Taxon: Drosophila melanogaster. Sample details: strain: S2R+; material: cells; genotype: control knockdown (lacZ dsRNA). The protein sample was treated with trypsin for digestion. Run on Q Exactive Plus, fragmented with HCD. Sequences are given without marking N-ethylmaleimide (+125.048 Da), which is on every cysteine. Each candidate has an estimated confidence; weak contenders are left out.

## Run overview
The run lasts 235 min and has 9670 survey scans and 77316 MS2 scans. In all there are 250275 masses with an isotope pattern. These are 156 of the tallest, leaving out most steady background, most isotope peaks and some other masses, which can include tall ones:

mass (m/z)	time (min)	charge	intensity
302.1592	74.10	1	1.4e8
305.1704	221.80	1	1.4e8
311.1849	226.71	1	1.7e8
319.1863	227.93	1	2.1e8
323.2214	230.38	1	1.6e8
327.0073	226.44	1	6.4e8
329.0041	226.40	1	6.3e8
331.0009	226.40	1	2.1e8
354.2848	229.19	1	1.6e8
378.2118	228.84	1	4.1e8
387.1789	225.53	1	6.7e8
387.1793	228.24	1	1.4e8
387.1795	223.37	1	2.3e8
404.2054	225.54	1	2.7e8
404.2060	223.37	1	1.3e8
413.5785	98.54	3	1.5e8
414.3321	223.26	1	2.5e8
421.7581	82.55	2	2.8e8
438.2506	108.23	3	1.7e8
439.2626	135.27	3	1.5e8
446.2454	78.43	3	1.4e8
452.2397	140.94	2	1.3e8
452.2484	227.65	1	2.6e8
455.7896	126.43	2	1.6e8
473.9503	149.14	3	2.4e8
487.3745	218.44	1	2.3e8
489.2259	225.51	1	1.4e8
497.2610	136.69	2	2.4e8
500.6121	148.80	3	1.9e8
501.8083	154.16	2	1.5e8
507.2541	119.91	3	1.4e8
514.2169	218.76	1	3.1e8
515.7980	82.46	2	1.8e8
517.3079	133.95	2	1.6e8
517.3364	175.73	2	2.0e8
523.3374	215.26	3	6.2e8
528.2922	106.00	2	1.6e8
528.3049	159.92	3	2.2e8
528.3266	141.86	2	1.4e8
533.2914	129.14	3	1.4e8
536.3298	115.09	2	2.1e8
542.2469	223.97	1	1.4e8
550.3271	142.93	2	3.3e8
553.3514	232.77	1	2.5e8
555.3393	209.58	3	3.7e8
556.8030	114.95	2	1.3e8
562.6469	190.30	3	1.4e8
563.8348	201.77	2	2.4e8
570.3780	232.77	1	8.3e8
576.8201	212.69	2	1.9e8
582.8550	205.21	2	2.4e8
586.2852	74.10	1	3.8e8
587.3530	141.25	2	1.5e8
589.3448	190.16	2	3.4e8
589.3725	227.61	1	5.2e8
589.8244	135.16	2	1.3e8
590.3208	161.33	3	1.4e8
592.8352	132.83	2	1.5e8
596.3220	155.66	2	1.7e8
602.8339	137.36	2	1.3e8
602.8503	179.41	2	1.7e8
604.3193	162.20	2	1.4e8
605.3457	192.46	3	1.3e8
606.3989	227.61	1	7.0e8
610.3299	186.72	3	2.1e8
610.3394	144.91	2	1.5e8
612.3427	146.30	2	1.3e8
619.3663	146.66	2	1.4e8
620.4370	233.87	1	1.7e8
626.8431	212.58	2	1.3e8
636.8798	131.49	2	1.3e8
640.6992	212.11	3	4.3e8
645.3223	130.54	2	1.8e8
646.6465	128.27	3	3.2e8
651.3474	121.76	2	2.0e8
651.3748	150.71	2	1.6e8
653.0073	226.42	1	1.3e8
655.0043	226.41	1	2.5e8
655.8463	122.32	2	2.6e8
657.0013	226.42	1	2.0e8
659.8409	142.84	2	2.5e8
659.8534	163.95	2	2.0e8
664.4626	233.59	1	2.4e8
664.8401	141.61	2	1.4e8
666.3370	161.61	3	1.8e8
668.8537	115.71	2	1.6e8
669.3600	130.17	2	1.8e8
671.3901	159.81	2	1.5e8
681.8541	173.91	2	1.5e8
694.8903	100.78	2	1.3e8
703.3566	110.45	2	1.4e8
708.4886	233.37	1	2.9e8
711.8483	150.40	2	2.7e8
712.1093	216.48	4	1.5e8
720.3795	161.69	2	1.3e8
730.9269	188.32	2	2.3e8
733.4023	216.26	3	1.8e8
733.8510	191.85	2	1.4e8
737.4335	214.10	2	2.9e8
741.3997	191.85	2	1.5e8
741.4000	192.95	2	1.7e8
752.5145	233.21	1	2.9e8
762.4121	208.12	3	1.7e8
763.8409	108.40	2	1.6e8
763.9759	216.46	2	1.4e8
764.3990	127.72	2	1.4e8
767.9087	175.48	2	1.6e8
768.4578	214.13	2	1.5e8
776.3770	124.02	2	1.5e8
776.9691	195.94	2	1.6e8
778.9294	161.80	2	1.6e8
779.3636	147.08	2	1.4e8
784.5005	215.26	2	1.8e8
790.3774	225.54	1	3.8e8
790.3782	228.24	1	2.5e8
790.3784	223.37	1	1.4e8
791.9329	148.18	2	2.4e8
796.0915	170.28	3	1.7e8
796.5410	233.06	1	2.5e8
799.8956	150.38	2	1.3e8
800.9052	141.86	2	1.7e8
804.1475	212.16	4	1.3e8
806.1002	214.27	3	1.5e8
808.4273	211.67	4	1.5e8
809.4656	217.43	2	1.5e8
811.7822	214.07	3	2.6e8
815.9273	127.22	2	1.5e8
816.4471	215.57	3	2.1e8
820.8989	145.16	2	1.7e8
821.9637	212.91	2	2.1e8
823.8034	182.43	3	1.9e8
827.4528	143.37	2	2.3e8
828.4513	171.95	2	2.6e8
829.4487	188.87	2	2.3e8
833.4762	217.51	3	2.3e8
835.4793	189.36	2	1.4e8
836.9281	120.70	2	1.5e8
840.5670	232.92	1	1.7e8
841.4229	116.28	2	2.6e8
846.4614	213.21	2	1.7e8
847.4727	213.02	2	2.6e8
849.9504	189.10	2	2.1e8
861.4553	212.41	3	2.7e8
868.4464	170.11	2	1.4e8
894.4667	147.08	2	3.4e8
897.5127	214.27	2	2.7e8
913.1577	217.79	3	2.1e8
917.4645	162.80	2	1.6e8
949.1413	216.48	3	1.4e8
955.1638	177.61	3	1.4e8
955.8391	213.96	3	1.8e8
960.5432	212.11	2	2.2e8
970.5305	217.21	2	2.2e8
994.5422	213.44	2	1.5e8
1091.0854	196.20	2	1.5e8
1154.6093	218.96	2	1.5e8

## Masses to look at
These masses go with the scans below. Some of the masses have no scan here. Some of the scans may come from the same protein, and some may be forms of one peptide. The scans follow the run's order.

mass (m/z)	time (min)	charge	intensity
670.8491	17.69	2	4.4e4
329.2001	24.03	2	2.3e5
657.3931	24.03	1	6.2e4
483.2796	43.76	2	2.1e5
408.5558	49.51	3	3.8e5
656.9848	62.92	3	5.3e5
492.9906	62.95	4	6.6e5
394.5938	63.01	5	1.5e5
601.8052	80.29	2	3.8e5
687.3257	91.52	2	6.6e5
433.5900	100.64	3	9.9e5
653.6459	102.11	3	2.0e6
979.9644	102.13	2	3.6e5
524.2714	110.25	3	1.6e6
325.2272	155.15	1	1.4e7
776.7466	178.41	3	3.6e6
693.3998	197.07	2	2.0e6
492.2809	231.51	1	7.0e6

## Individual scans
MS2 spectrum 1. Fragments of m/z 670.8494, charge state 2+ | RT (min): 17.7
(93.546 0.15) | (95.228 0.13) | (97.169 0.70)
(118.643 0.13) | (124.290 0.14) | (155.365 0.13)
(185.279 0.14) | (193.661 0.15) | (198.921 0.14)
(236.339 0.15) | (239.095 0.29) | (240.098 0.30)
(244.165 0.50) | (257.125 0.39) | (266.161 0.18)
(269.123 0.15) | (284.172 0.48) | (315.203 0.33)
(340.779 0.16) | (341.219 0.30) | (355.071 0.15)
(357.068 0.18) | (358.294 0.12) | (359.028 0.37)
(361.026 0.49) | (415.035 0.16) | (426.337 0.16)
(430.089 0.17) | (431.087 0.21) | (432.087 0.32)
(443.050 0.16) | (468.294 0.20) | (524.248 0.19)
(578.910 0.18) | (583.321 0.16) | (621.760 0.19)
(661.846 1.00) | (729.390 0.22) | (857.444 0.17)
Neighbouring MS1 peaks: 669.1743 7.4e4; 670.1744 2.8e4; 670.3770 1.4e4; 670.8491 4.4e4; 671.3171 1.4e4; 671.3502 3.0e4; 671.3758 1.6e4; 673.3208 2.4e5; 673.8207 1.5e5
Fragment matches: y2 244.17; y6 729.39; y7 857.44; b2 257.13; y5-H2O 583.32; b2-NH3 240.10; prec-H2O++ 661.85
First choice: QQVQQQQQTPK 90%
Source protein: Receptor-mediated endocytosis protein 6 homolog (CG1657, Q9VZ08)

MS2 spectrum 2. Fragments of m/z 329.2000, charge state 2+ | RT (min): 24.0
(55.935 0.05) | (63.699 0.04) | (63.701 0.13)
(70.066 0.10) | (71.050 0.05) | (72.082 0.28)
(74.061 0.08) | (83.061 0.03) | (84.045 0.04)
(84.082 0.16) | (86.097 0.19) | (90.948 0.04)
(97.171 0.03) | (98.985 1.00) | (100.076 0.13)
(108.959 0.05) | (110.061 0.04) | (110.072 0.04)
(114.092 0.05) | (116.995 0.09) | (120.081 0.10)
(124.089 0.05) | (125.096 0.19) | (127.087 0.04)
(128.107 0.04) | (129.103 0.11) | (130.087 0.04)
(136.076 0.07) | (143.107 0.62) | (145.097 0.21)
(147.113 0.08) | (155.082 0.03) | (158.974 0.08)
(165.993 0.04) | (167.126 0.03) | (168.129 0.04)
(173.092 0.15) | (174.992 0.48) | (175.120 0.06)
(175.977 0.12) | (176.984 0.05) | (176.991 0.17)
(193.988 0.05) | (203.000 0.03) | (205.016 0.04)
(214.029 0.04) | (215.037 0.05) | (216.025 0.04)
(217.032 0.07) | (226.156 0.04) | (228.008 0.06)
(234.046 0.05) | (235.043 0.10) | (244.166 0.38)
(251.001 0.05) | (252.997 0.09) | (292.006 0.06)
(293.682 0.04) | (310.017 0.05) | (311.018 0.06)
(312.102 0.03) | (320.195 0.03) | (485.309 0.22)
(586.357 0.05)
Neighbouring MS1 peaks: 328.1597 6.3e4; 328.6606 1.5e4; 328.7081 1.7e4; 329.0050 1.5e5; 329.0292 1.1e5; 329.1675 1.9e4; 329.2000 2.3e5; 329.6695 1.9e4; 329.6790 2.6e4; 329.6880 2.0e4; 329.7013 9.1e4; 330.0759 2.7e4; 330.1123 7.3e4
Fragment matches: y1 147.11; y2 244.17; y5 485.31; y6 586.36; y6++ 293.68; b2 173.09; y1-H2O 129.10; y1-NH3 130.09; y2-H2O 226.16; b2-H2O 155.08; a2 145.10; prec-H2O++ 320.20; immonium P 70.07; immonium T 74.06; immonium K-NH3 84.08; immonium L/I 86.10
First choice: ATGAIPK 90%
Source protein: Receptor-mediated endocytosis protein 6 homolog (CG1657, Q9VZ08) (or a close relative)

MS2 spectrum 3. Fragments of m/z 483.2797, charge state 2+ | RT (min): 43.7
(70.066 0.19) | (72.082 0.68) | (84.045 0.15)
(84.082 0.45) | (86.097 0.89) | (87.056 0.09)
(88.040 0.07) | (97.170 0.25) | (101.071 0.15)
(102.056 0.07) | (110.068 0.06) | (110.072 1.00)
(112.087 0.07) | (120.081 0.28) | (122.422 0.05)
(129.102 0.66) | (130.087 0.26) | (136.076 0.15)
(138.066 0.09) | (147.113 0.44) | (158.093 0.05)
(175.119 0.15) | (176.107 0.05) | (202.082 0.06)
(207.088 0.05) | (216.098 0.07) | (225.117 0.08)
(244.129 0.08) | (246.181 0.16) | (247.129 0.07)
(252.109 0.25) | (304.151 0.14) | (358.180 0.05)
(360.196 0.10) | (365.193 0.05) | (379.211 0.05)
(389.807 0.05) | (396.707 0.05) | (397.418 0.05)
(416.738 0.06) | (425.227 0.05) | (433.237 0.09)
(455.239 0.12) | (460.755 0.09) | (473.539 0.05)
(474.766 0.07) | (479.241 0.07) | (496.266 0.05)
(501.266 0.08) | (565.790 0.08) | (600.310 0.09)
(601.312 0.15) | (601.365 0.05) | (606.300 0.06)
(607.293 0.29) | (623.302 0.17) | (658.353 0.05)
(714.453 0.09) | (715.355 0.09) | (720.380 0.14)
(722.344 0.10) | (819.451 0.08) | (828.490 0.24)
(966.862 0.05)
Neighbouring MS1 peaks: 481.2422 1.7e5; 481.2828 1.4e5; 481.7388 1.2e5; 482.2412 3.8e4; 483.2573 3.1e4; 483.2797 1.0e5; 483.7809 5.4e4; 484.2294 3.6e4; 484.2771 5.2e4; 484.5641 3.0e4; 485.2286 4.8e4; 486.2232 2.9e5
Fragment matches: y1 147.11; y2 246.18; y5 601.37; y6 714.45; y7 828.49; b2 252.11; b3 365.19; b4 479.24; b5 607.29; b5++ 304.15; b6 720.38; b7 819.45; y1-H2O 129.10; y1-NH3 130.09; prec-NH3++ 474.77; immonium V 72.08; immonium Q-NH3 84.05; immonium K-NH3 84.08; immonium L/I 86.10; immonium N 87.06; immonium Q 101.07; immonium H 110.07
First choice: HNLNQIVK 99%
Source protein: Receptor-mediated endocytosis protein 6 homolog (CG1657, Q9VZ08)

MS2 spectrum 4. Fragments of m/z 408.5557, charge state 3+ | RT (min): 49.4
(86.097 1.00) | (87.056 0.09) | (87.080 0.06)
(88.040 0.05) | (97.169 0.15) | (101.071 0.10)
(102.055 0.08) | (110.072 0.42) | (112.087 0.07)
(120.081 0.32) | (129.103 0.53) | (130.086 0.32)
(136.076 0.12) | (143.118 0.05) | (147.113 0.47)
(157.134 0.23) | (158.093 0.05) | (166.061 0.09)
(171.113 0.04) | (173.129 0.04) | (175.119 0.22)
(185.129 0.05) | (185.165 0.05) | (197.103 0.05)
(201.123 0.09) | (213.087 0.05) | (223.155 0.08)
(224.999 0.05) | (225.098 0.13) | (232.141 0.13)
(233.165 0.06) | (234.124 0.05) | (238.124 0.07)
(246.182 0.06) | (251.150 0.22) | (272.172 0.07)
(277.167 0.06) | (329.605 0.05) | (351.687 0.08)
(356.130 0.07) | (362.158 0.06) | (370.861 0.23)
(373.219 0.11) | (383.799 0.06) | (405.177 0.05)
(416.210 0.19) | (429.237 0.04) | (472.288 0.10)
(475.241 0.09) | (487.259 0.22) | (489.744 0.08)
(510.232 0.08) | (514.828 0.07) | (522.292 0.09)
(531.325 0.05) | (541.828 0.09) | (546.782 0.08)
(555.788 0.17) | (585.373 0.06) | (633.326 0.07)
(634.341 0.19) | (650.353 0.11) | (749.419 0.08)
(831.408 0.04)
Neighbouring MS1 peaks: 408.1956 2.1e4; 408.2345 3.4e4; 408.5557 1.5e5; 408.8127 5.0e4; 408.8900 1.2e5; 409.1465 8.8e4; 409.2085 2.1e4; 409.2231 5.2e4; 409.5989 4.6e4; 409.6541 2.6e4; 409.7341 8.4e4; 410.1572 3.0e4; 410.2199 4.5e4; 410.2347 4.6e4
Fragment matches: y1 147.11; y2 246.18; y4 522.29; y5 650.35; y6 749.42; y8++ 487.26; y9++ 555.79; y9+++ 370.86; b2 251.15; b4 475.24; b4++ 238.12; b6++ 351.69; b7 831.41; b7++ 416.21; b8++ 489.74; y1-H2O 129.10; y1-NH3 130.09; y5-NH3 633.33; y9-H2O++ 546.78; a2 223.16; int(HS-CO) 197.10; int(HS) 225.10; int(HSH) 362.16; int(QEF) 405.18; immonium L/I 86.10; immonium Q 101.07; immonium E 102.06; immonium H 110.07; immonium F 120.08
First choice: LHSHVQEFVK 99%
Source protein: Receptor-mediated endocytosis protein 6 homolog (CG1657, Q9VZ08)

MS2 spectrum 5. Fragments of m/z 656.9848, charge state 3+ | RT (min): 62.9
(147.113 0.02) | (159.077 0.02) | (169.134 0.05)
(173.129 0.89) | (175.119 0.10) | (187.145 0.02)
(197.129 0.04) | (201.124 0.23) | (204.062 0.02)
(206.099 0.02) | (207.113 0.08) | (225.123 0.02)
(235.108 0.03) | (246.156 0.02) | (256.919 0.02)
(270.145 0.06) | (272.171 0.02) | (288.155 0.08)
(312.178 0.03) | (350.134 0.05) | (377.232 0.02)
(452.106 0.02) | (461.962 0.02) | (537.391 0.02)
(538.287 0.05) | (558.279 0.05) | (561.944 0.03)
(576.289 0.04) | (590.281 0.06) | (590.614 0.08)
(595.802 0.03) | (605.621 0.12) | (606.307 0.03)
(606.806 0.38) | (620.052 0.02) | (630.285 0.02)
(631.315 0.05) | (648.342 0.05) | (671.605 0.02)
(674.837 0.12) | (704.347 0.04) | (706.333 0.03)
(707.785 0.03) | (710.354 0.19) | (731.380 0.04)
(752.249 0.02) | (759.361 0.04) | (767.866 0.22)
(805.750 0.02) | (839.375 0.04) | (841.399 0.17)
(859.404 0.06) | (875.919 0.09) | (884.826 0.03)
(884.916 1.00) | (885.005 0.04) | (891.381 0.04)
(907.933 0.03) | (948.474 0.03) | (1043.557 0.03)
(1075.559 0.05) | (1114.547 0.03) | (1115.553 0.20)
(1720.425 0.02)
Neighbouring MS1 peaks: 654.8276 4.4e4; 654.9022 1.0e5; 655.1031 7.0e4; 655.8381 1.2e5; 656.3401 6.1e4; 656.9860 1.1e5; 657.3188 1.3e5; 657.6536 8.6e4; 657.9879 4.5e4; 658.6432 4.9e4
Fragment matches: y1 175.12; y2 312.18; y4 576.29; y5 704.35; y8 1075.56; y8++ 538.29; y9++ 595.80; y10++ 631.32; y11++ 674.84; y12++ 710.35; y13++ 767.87; y14++ 841.40; y15++ 884.92; y15+++ 590.28; b2 201.12; b3 288.16; y4-H2O 558.28; y13-NH3++ 759.36; y15-H2O++ 875.92; b3-H2O 270.15; a2 173.13; int(AS) 159.08; int(SF-CO) 207.11; int(SF) 235.11; int(SFD) 350.13; y15+++ isotope 590.61
First choice: SISFDASADKDKQTYHR 99%
Source protein: Receptor-mediated endocytosis protein 6 homolog (CG1657, Q9VZ08)

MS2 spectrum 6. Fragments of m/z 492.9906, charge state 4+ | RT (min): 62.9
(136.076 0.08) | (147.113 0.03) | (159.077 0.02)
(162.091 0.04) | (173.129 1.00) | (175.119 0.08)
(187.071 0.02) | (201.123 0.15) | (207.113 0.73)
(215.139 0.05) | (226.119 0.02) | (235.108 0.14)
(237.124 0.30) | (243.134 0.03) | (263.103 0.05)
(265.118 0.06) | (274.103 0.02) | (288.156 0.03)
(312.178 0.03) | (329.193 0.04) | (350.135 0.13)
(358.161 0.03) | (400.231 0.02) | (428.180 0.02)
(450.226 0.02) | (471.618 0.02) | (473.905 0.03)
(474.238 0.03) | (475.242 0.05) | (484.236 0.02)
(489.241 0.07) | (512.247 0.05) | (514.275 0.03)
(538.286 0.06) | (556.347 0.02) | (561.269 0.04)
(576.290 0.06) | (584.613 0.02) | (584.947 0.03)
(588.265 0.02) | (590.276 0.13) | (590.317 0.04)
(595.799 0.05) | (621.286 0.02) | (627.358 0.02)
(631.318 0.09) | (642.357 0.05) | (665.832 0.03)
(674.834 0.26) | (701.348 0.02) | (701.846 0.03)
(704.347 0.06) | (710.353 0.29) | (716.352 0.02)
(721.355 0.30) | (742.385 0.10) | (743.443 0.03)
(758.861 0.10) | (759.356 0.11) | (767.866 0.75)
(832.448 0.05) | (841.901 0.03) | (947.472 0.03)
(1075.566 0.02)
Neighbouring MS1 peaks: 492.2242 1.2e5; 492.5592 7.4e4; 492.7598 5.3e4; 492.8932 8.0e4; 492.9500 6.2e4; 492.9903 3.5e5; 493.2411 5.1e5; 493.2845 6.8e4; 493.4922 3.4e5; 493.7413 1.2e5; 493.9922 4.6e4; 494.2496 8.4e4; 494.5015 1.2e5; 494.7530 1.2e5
Same neutral mass as scan 5, at another charge and at about the same time. Shared peaks include scan 5's y8, y8++, y9++, y10++, y11++, y12++, y13++ and y15+++.
Fragment matches: y1 175.12; y2 312.18; y3 475.24; y4 576.29; y5 704.35; y6 832.45; y7 947.47; y7++ 474.24; y8 1075.57; y8++ 538.29; y9++ 595.80; y10++ 631.32; y11++ 674.83; y11+++ 450.23; y12++ 710.35; y12+++ 473.91; y13++ 767.87; y13+++ 512.25; y14+++ 561.27; y15+++ 590.28; b2 201.12; b3 288.16; b6 621.29; y11-H2O++ 665.83; y12-H2O++ 701.35; y12-NH3++ 701.85; y13-H2O++ 758.86; y13-NH3++ 759.36; a2 173.13; int(AS) 159.08; int(DA) 187.07; int(SF-CO) 207.11; int(SF) 235.11; int(TY-CO) 237.12; int(FD) 263.10; int(TY) 265.12; int(DAS) 274.10; int(SFD) 350.14; immonium Y 136.08
First choice: SISFDASADKDKQTYHR 99%
Source protein: Receptor-mediated endocytosis protein 6 homolog (CG1657, Q9VZ08)

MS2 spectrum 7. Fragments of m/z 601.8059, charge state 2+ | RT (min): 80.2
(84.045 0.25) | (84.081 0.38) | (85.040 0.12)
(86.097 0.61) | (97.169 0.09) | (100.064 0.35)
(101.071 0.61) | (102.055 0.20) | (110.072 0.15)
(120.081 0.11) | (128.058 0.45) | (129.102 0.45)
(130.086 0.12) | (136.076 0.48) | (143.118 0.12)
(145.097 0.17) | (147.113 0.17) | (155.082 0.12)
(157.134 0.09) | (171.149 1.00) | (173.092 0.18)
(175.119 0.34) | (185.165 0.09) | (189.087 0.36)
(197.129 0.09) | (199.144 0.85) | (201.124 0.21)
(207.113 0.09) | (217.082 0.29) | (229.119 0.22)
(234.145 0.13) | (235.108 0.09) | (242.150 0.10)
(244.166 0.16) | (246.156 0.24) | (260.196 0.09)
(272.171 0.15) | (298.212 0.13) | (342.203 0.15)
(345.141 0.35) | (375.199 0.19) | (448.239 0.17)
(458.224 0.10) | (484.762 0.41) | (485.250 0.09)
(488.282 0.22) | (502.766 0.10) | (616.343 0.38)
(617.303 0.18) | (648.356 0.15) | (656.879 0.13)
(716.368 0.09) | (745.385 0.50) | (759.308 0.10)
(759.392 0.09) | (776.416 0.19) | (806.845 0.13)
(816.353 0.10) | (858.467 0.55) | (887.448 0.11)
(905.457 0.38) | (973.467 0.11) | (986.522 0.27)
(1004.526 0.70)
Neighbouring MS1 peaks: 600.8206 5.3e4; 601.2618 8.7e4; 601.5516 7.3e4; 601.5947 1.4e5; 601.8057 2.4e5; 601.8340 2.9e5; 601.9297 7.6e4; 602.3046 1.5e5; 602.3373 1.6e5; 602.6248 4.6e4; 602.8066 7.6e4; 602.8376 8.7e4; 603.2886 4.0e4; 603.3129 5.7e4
Fragment matches: y1 175.12; y2 246.16; y3 375.20; y4 488.28; y5 616.34; y6 745.39; y7 858.47; y8 986.52; b2 217.08; b3 345.14; b4 458.22; y8-H2O++ 484.76; y8-NH3++ 485.25; a2 189.09; immonium E-H2O 84.05; immonium L/I 86.10; immonium Q 101.07; immonium E 102.06
First choice: SEQLEQLEAR 99%
Source protein: Receptor-mediated endocytosis protein 6 homolog (CG1657, Q9VZ08)
Likely co-fragmented peptide: VVVEQTVDVSK (2+), giving y1 147.11; b2 199.14; y2 234.15; b3 298.21; y4 448.24; y6 648.36; y7 776.42; y8 905.46; y9 1004.53

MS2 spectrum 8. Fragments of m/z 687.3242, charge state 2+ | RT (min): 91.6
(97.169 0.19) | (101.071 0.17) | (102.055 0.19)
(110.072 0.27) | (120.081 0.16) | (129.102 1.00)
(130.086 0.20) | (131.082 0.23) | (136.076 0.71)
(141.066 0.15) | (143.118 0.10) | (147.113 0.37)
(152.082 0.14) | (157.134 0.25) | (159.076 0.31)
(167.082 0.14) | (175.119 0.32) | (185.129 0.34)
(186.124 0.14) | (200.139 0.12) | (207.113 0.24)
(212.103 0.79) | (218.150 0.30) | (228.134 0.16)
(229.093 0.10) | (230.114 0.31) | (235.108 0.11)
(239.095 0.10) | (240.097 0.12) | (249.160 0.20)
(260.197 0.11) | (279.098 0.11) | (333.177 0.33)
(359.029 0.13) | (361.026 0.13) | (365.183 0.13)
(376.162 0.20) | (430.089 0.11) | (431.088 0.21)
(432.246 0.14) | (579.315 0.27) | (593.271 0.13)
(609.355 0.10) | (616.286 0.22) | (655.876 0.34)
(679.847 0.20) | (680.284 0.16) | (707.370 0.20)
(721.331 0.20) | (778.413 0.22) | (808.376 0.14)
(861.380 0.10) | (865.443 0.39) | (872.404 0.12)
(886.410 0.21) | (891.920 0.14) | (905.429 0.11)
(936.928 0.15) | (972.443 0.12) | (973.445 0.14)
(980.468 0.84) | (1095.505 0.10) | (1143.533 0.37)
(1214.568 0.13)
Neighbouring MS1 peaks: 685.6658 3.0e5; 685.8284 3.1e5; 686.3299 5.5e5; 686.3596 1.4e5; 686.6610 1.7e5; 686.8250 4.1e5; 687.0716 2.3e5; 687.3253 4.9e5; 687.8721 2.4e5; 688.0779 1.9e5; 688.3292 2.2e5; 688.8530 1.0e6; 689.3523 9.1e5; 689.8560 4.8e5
Fragment matches: y1 147.11; y2 218.15; y3 333.18; y4 432.25; y5 579.32; y6 707.37; y7 778.41; y8 865.44; y9 980.47; y10 1143.53; y11 1214.57; b2 159.08; b3 230.11; y1-H2O 129.10; y1-NH3 130.09; y2-H2O 200.14; b2-H2O 141.07; b3-H2O 212.10; a2 131.08; int(AY-CO) 207.11; int(AY) 235.11; int(YD) 279.10; immonium Q 101.07; immonium F 120.08; immonium Y 136.08
First choice: ASAYDSAQFVDAK via the M+1 peak 99%
Source protein: Receptor-mediated endocytosis protein 6 homolog (CG1657, Q9VZ08)

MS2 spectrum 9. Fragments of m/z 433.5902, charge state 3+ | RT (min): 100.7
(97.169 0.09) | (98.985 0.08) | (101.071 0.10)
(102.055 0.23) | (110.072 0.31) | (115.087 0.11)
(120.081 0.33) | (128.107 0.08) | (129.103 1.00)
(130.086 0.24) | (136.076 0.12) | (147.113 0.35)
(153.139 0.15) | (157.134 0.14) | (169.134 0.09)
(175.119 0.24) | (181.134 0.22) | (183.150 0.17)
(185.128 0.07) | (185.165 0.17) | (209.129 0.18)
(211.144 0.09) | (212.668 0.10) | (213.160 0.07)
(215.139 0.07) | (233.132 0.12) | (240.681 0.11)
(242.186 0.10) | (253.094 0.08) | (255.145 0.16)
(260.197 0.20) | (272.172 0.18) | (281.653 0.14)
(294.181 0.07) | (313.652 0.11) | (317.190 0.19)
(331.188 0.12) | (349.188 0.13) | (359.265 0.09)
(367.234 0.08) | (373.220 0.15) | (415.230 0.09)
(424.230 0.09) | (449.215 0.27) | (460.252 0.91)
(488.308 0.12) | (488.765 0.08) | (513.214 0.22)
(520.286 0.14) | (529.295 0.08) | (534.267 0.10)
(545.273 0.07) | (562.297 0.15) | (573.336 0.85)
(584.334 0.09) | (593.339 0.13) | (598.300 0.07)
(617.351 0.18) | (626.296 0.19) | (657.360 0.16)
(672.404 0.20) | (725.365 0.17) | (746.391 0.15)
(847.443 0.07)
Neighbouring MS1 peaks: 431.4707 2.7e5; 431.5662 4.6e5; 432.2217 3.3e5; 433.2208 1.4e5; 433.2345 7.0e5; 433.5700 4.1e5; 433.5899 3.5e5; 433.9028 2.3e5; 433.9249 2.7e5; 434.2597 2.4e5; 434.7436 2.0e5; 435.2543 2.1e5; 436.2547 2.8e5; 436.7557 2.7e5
Fragment matches: y1 147.11; y2 260.20; y3 359.27; y4 488.31; y5 617.35; y6 746.39; y7 847.44; y9++ 529.30; y10++ 593.34; b2 242.19; b9++ 520.29; y1-H2O 129.10; y1-NH3 130.09; y10-H2O++ 584.33; immonium E 102.06
First choice: LKPLTEEEVLK 99%
Source protein: Receptor-mediated endocytosis protein 6 homolog (CG1657, Q9VZ08)
Likely co-fragmented peptide: M(+15.99)LDHLVISTPR (3+), giving y1 175.12; y2 272.17; y3 373.22; y4 460.25; b4 513.21; y5 573.34; b5 626.30; y6 672.40; b6 725.37

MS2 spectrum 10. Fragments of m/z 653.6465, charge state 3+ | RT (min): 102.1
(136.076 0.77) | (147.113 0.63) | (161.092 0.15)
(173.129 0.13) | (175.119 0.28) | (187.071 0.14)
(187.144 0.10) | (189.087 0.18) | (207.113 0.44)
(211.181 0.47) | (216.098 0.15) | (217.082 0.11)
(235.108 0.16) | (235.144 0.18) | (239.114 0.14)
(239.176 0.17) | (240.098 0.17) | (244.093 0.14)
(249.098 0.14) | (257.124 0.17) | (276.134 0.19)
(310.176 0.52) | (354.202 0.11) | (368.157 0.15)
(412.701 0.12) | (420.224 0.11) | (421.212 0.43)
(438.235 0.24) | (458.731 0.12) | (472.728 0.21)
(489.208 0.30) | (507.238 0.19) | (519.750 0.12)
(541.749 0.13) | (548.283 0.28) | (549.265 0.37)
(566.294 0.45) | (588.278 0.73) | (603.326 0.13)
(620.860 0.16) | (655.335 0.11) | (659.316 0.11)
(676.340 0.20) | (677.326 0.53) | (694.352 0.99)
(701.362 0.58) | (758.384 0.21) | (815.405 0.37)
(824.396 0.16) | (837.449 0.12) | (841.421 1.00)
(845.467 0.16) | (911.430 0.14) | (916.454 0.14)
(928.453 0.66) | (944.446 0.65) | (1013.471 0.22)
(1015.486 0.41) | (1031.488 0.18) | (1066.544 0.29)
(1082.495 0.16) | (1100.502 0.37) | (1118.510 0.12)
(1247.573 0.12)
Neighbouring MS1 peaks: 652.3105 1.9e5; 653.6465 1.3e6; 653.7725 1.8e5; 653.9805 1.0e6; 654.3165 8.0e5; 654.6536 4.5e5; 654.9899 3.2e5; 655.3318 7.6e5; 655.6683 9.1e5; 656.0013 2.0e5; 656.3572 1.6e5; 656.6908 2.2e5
Fragment matches: y1 147.11; y2 310.18; y3 438.24; y4 566.29; y5 694.35; y6 841.42; y6++ 421.21; y7 928.45; y8 1015.49; b2 189.09; b4 489.21; b5 588.28; b6 701.36; b7 758.38; b8 815.41; b9 944.45; b9++ 472.73; b10 1031.49; b11 1118.51; y3-H2O 420.22; y4-H2O 548.28; y4-NH3 549.27; y5-NH3 677.33; y6-NH3 824.40; y6-NH3++ 412.70; y7-NH3 911.43; b10-H2O 1013.47; b10-H2O++ 507.24; b11-H2O 1100.50; b12-H2O 1247.57; a2 161.09; a9 916.45; int(GE) 187.07; int(SF-CO) 207.11; int(ES) 217.08; int(SF) 235.11; int(GGE) 244.09; int(QQ) 257.12; int(FQ) 276.13; immonium Y 136.08
First choice: TSYHVLGGESSFQQQYK 99%
Source protein: Receptor-mediated endocytosis protein 6 homolog (CG1657, Q9VZ08)

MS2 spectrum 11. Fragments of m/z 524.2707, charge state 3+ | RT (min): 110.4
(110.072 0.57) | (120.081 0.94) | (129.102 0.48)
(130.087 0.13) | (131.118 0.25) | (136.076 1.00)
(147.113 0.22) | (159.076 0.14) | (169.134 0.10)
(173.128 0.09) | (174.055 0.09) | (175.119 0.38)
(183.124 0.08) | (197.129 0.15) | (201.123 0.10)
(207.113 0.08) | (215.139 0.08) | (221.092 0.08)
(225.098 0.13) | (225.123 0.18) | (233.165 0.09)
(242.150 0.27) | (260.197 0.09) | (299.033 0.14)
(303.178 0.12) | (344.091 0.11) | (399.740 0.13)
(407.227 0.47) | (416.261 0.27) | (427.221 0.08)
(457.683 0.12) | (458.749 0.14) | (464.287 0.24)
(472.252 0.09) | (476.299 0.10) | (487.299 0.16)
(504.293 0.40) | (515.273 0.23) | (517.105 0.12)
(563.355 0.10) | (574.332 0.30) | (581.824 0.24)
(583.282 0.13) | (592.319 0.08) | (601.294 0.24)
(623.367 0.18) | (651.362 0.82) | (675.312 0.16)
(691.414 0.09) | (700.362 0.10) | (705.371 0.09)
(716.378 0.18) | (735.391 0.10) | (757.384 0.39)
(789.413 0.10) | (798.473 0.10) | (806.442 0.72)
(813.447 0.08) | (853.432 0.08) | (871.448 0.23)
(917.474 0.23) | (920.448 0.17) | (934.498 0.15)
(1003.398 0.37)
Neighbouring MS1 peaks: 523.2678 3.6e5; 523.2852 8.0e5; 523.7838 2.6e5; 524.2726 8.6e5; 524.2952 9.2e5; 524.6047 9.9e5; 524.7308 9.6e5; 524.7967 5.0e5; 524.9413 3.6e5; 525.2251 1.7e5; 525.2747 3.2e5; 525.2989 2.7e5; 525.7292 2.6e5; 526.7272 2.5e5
Fragment matches: no assignments
First choice: unknown

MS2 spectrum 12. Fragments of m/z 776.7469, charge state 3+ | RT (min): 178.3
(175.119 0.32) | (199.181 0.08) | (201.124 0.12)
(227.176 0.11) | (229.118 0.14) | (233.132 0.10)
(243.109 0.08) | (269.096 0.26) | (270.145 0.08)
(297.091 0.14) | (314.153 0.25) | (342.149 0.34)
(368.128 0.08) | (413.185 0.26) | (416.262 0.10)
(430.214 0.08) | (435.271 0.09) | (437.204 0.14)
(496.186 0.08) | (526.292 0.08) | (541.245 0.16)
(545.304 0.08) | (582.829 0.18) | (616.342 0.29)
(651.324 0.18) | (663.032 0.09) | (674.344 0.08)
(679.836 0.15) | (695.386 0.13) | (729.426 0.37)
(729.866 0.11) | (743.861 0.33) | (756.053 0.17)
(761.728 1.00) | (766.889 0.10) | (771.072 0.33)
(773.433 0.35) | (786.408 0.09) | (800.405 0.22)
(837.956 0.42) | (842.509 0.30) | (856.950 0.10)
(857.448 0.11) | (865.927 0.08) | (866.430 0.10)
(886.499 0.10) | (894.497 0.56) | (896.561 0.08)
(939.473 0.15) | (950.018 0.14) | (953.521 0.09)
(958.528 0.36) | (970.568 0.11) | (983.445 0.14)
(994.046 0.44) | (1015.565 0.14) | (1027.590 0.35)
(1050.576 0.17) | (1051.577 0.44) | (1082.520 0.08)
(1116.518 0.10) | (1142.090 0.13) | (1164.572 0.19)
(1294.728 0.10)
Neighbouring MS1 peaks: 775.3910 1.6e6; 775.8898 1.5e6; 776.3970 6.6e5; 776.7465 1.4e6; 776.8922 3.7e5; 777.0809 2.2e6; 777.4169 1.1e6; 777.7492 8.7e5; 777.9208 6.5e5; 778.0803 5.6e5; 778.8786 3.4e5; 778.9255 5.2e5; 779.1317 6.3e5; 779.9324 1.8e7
Fragment matches: y1 175.12; y3 416.26; y4 545.30; y5 616.34; y6 729.43; y7 842.51; y8 970.57; y9 1027.59; y10++ 582.83; y12++ 695.39; y13++ 773.43; y14++ 837.96; y15++ 894.50; y16++ 958.53; y17++ 994.05; y17+++ 663.03; b2 342.15; b3 413.19; b4 541.25; b7 939.47; b10++ 651.32; b11++ 679.84; b12++ 743.86; b13++ 800.41; b14++ 856.95; y16-NH3++ 950.02; a2 314.15; prec-NH3+++ 771.07; int(LL-CO) 199.18; int(LL) 227.18; b14++ isotope 857.45
First choice: CLAQLERPQHGQLLAELQR 99%
Source protein: Receptor-mediated endocytosis protein 6 homolog (CG1657, Q9VZ08)

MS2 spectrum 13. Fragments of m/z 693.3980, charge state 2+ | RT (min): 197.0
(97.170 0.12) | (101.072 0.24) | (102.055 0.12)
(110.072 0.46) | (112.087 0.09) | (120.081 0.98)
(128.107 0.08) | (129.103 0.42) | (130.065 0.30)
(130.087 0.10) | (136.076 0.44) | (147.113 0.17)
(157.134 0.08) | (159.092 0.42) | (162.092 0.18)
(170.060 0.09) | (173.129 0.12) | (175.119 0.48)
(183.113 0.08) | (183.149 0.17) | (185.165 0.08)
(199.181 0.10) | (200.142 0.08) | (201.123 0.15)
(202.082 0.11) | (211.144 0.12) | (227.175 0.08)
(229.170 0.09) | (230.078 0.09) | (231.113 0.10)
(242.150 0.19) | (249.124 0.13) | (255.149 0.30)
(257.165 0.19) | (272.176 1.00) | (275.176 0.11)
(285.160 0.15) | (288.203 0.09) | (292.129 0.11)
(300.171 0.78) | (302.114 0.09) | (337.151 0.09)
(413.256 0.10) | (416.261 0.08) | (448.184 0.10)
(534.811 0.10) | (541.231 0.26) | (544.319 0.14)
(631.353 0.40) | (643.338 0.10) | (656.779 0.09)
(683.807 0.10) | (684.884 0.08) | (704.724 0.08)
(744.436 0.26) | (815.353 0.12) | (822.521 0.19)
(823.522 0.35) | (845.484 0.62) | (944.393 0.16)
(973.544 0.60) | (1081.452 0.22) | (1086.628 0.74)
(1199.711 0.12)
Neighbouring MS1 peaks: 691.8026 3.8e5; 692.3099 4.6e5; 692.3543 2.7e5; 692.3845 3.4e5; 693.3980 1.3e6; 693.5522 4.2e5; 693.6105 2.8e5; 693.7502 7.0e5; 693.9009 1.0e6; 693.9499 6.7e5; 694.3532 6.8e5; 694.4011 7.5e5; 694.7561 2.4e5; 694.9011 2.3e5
Fragment matches: y1 175.12; y2 288.20; y3 416.26; y4 544.32; y5 631.35; y6 744.44; y7 845.48; y8 973.54; y9 1086.63; y10 1199.71; b2 300.17; b3 413.26; y9-H2O++ 534.81; a2 272.18; prec-NH3++ 684.88; int(LS-CO) 173.13; int(LS-H2O) 183.11; int(LL-CO) 199.18; int(LS) 201.12; int(LL) 227.18; int(LQ) 242.15; immonium Q 101.07; immonium R-NH3 112.09; immonium W 159.09
First choice: WLLQTLSQQLR 99%
Source protein: Receptor-mediated endocytosis protein 6 homolog (CG1657, Q9VZ08)

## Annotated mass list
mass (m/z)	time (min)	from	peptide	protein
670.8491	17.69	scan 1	QQVQQQQQTPK	CG1657
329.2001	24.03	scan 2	ATGAIPK	CG1657 (or a close relative)
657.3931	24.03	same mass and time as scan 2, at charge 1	ATGAIPK	CG1657 (or a close relative)
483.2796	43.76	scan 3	HNLNQIVK	CG1657
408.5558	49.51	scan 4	LHSHVQEFVK	CG1657
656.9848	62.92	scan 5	SISFDASADKDKQTYHR	CG1657
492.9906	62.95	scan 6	SISFDASADKDKQTYHR	CG1657
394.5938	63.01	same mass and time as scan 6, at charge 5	SISFDASADKDKQTYHR	CG1657
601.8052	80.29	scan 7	SEQLEQLEAR	CG1657
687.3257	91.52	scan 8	ASAYDSAQFVDAK via the M+1 peak	CG1657
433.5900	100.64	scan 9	LKPLTEEEVLK	CG1657
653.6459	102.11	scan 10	TSYHVLGGESSFQQQYK	CG1657
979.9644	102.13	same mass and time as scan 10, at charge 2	TSYHVLGGESSFQQQYK	CG1657
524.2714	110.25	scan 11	unassigned	-
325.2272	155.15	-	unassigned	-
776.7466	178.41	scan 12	CLAQLERPQHGQLLAELQR	CG1657
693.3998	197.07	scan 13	WLLQTLSQQLR	CG1657
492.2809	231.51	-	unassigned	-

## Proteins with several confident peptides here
- Scans 1, 2, 3, 4, 5, 6, 7, 8, 9, 10, 12 and 13: 11 peptides of Receptor-mediated endocytosis protein 6 homolog (CG1657, Q9VZ08). These scans cover residues 80-92, 268-277, 292-302, 348-355, 443-453, 572-582, 925-941, 1181-1204, 1422-1440 and 1463-1472 of its 1712 residues. 1 of the peptides could also come from a close relative.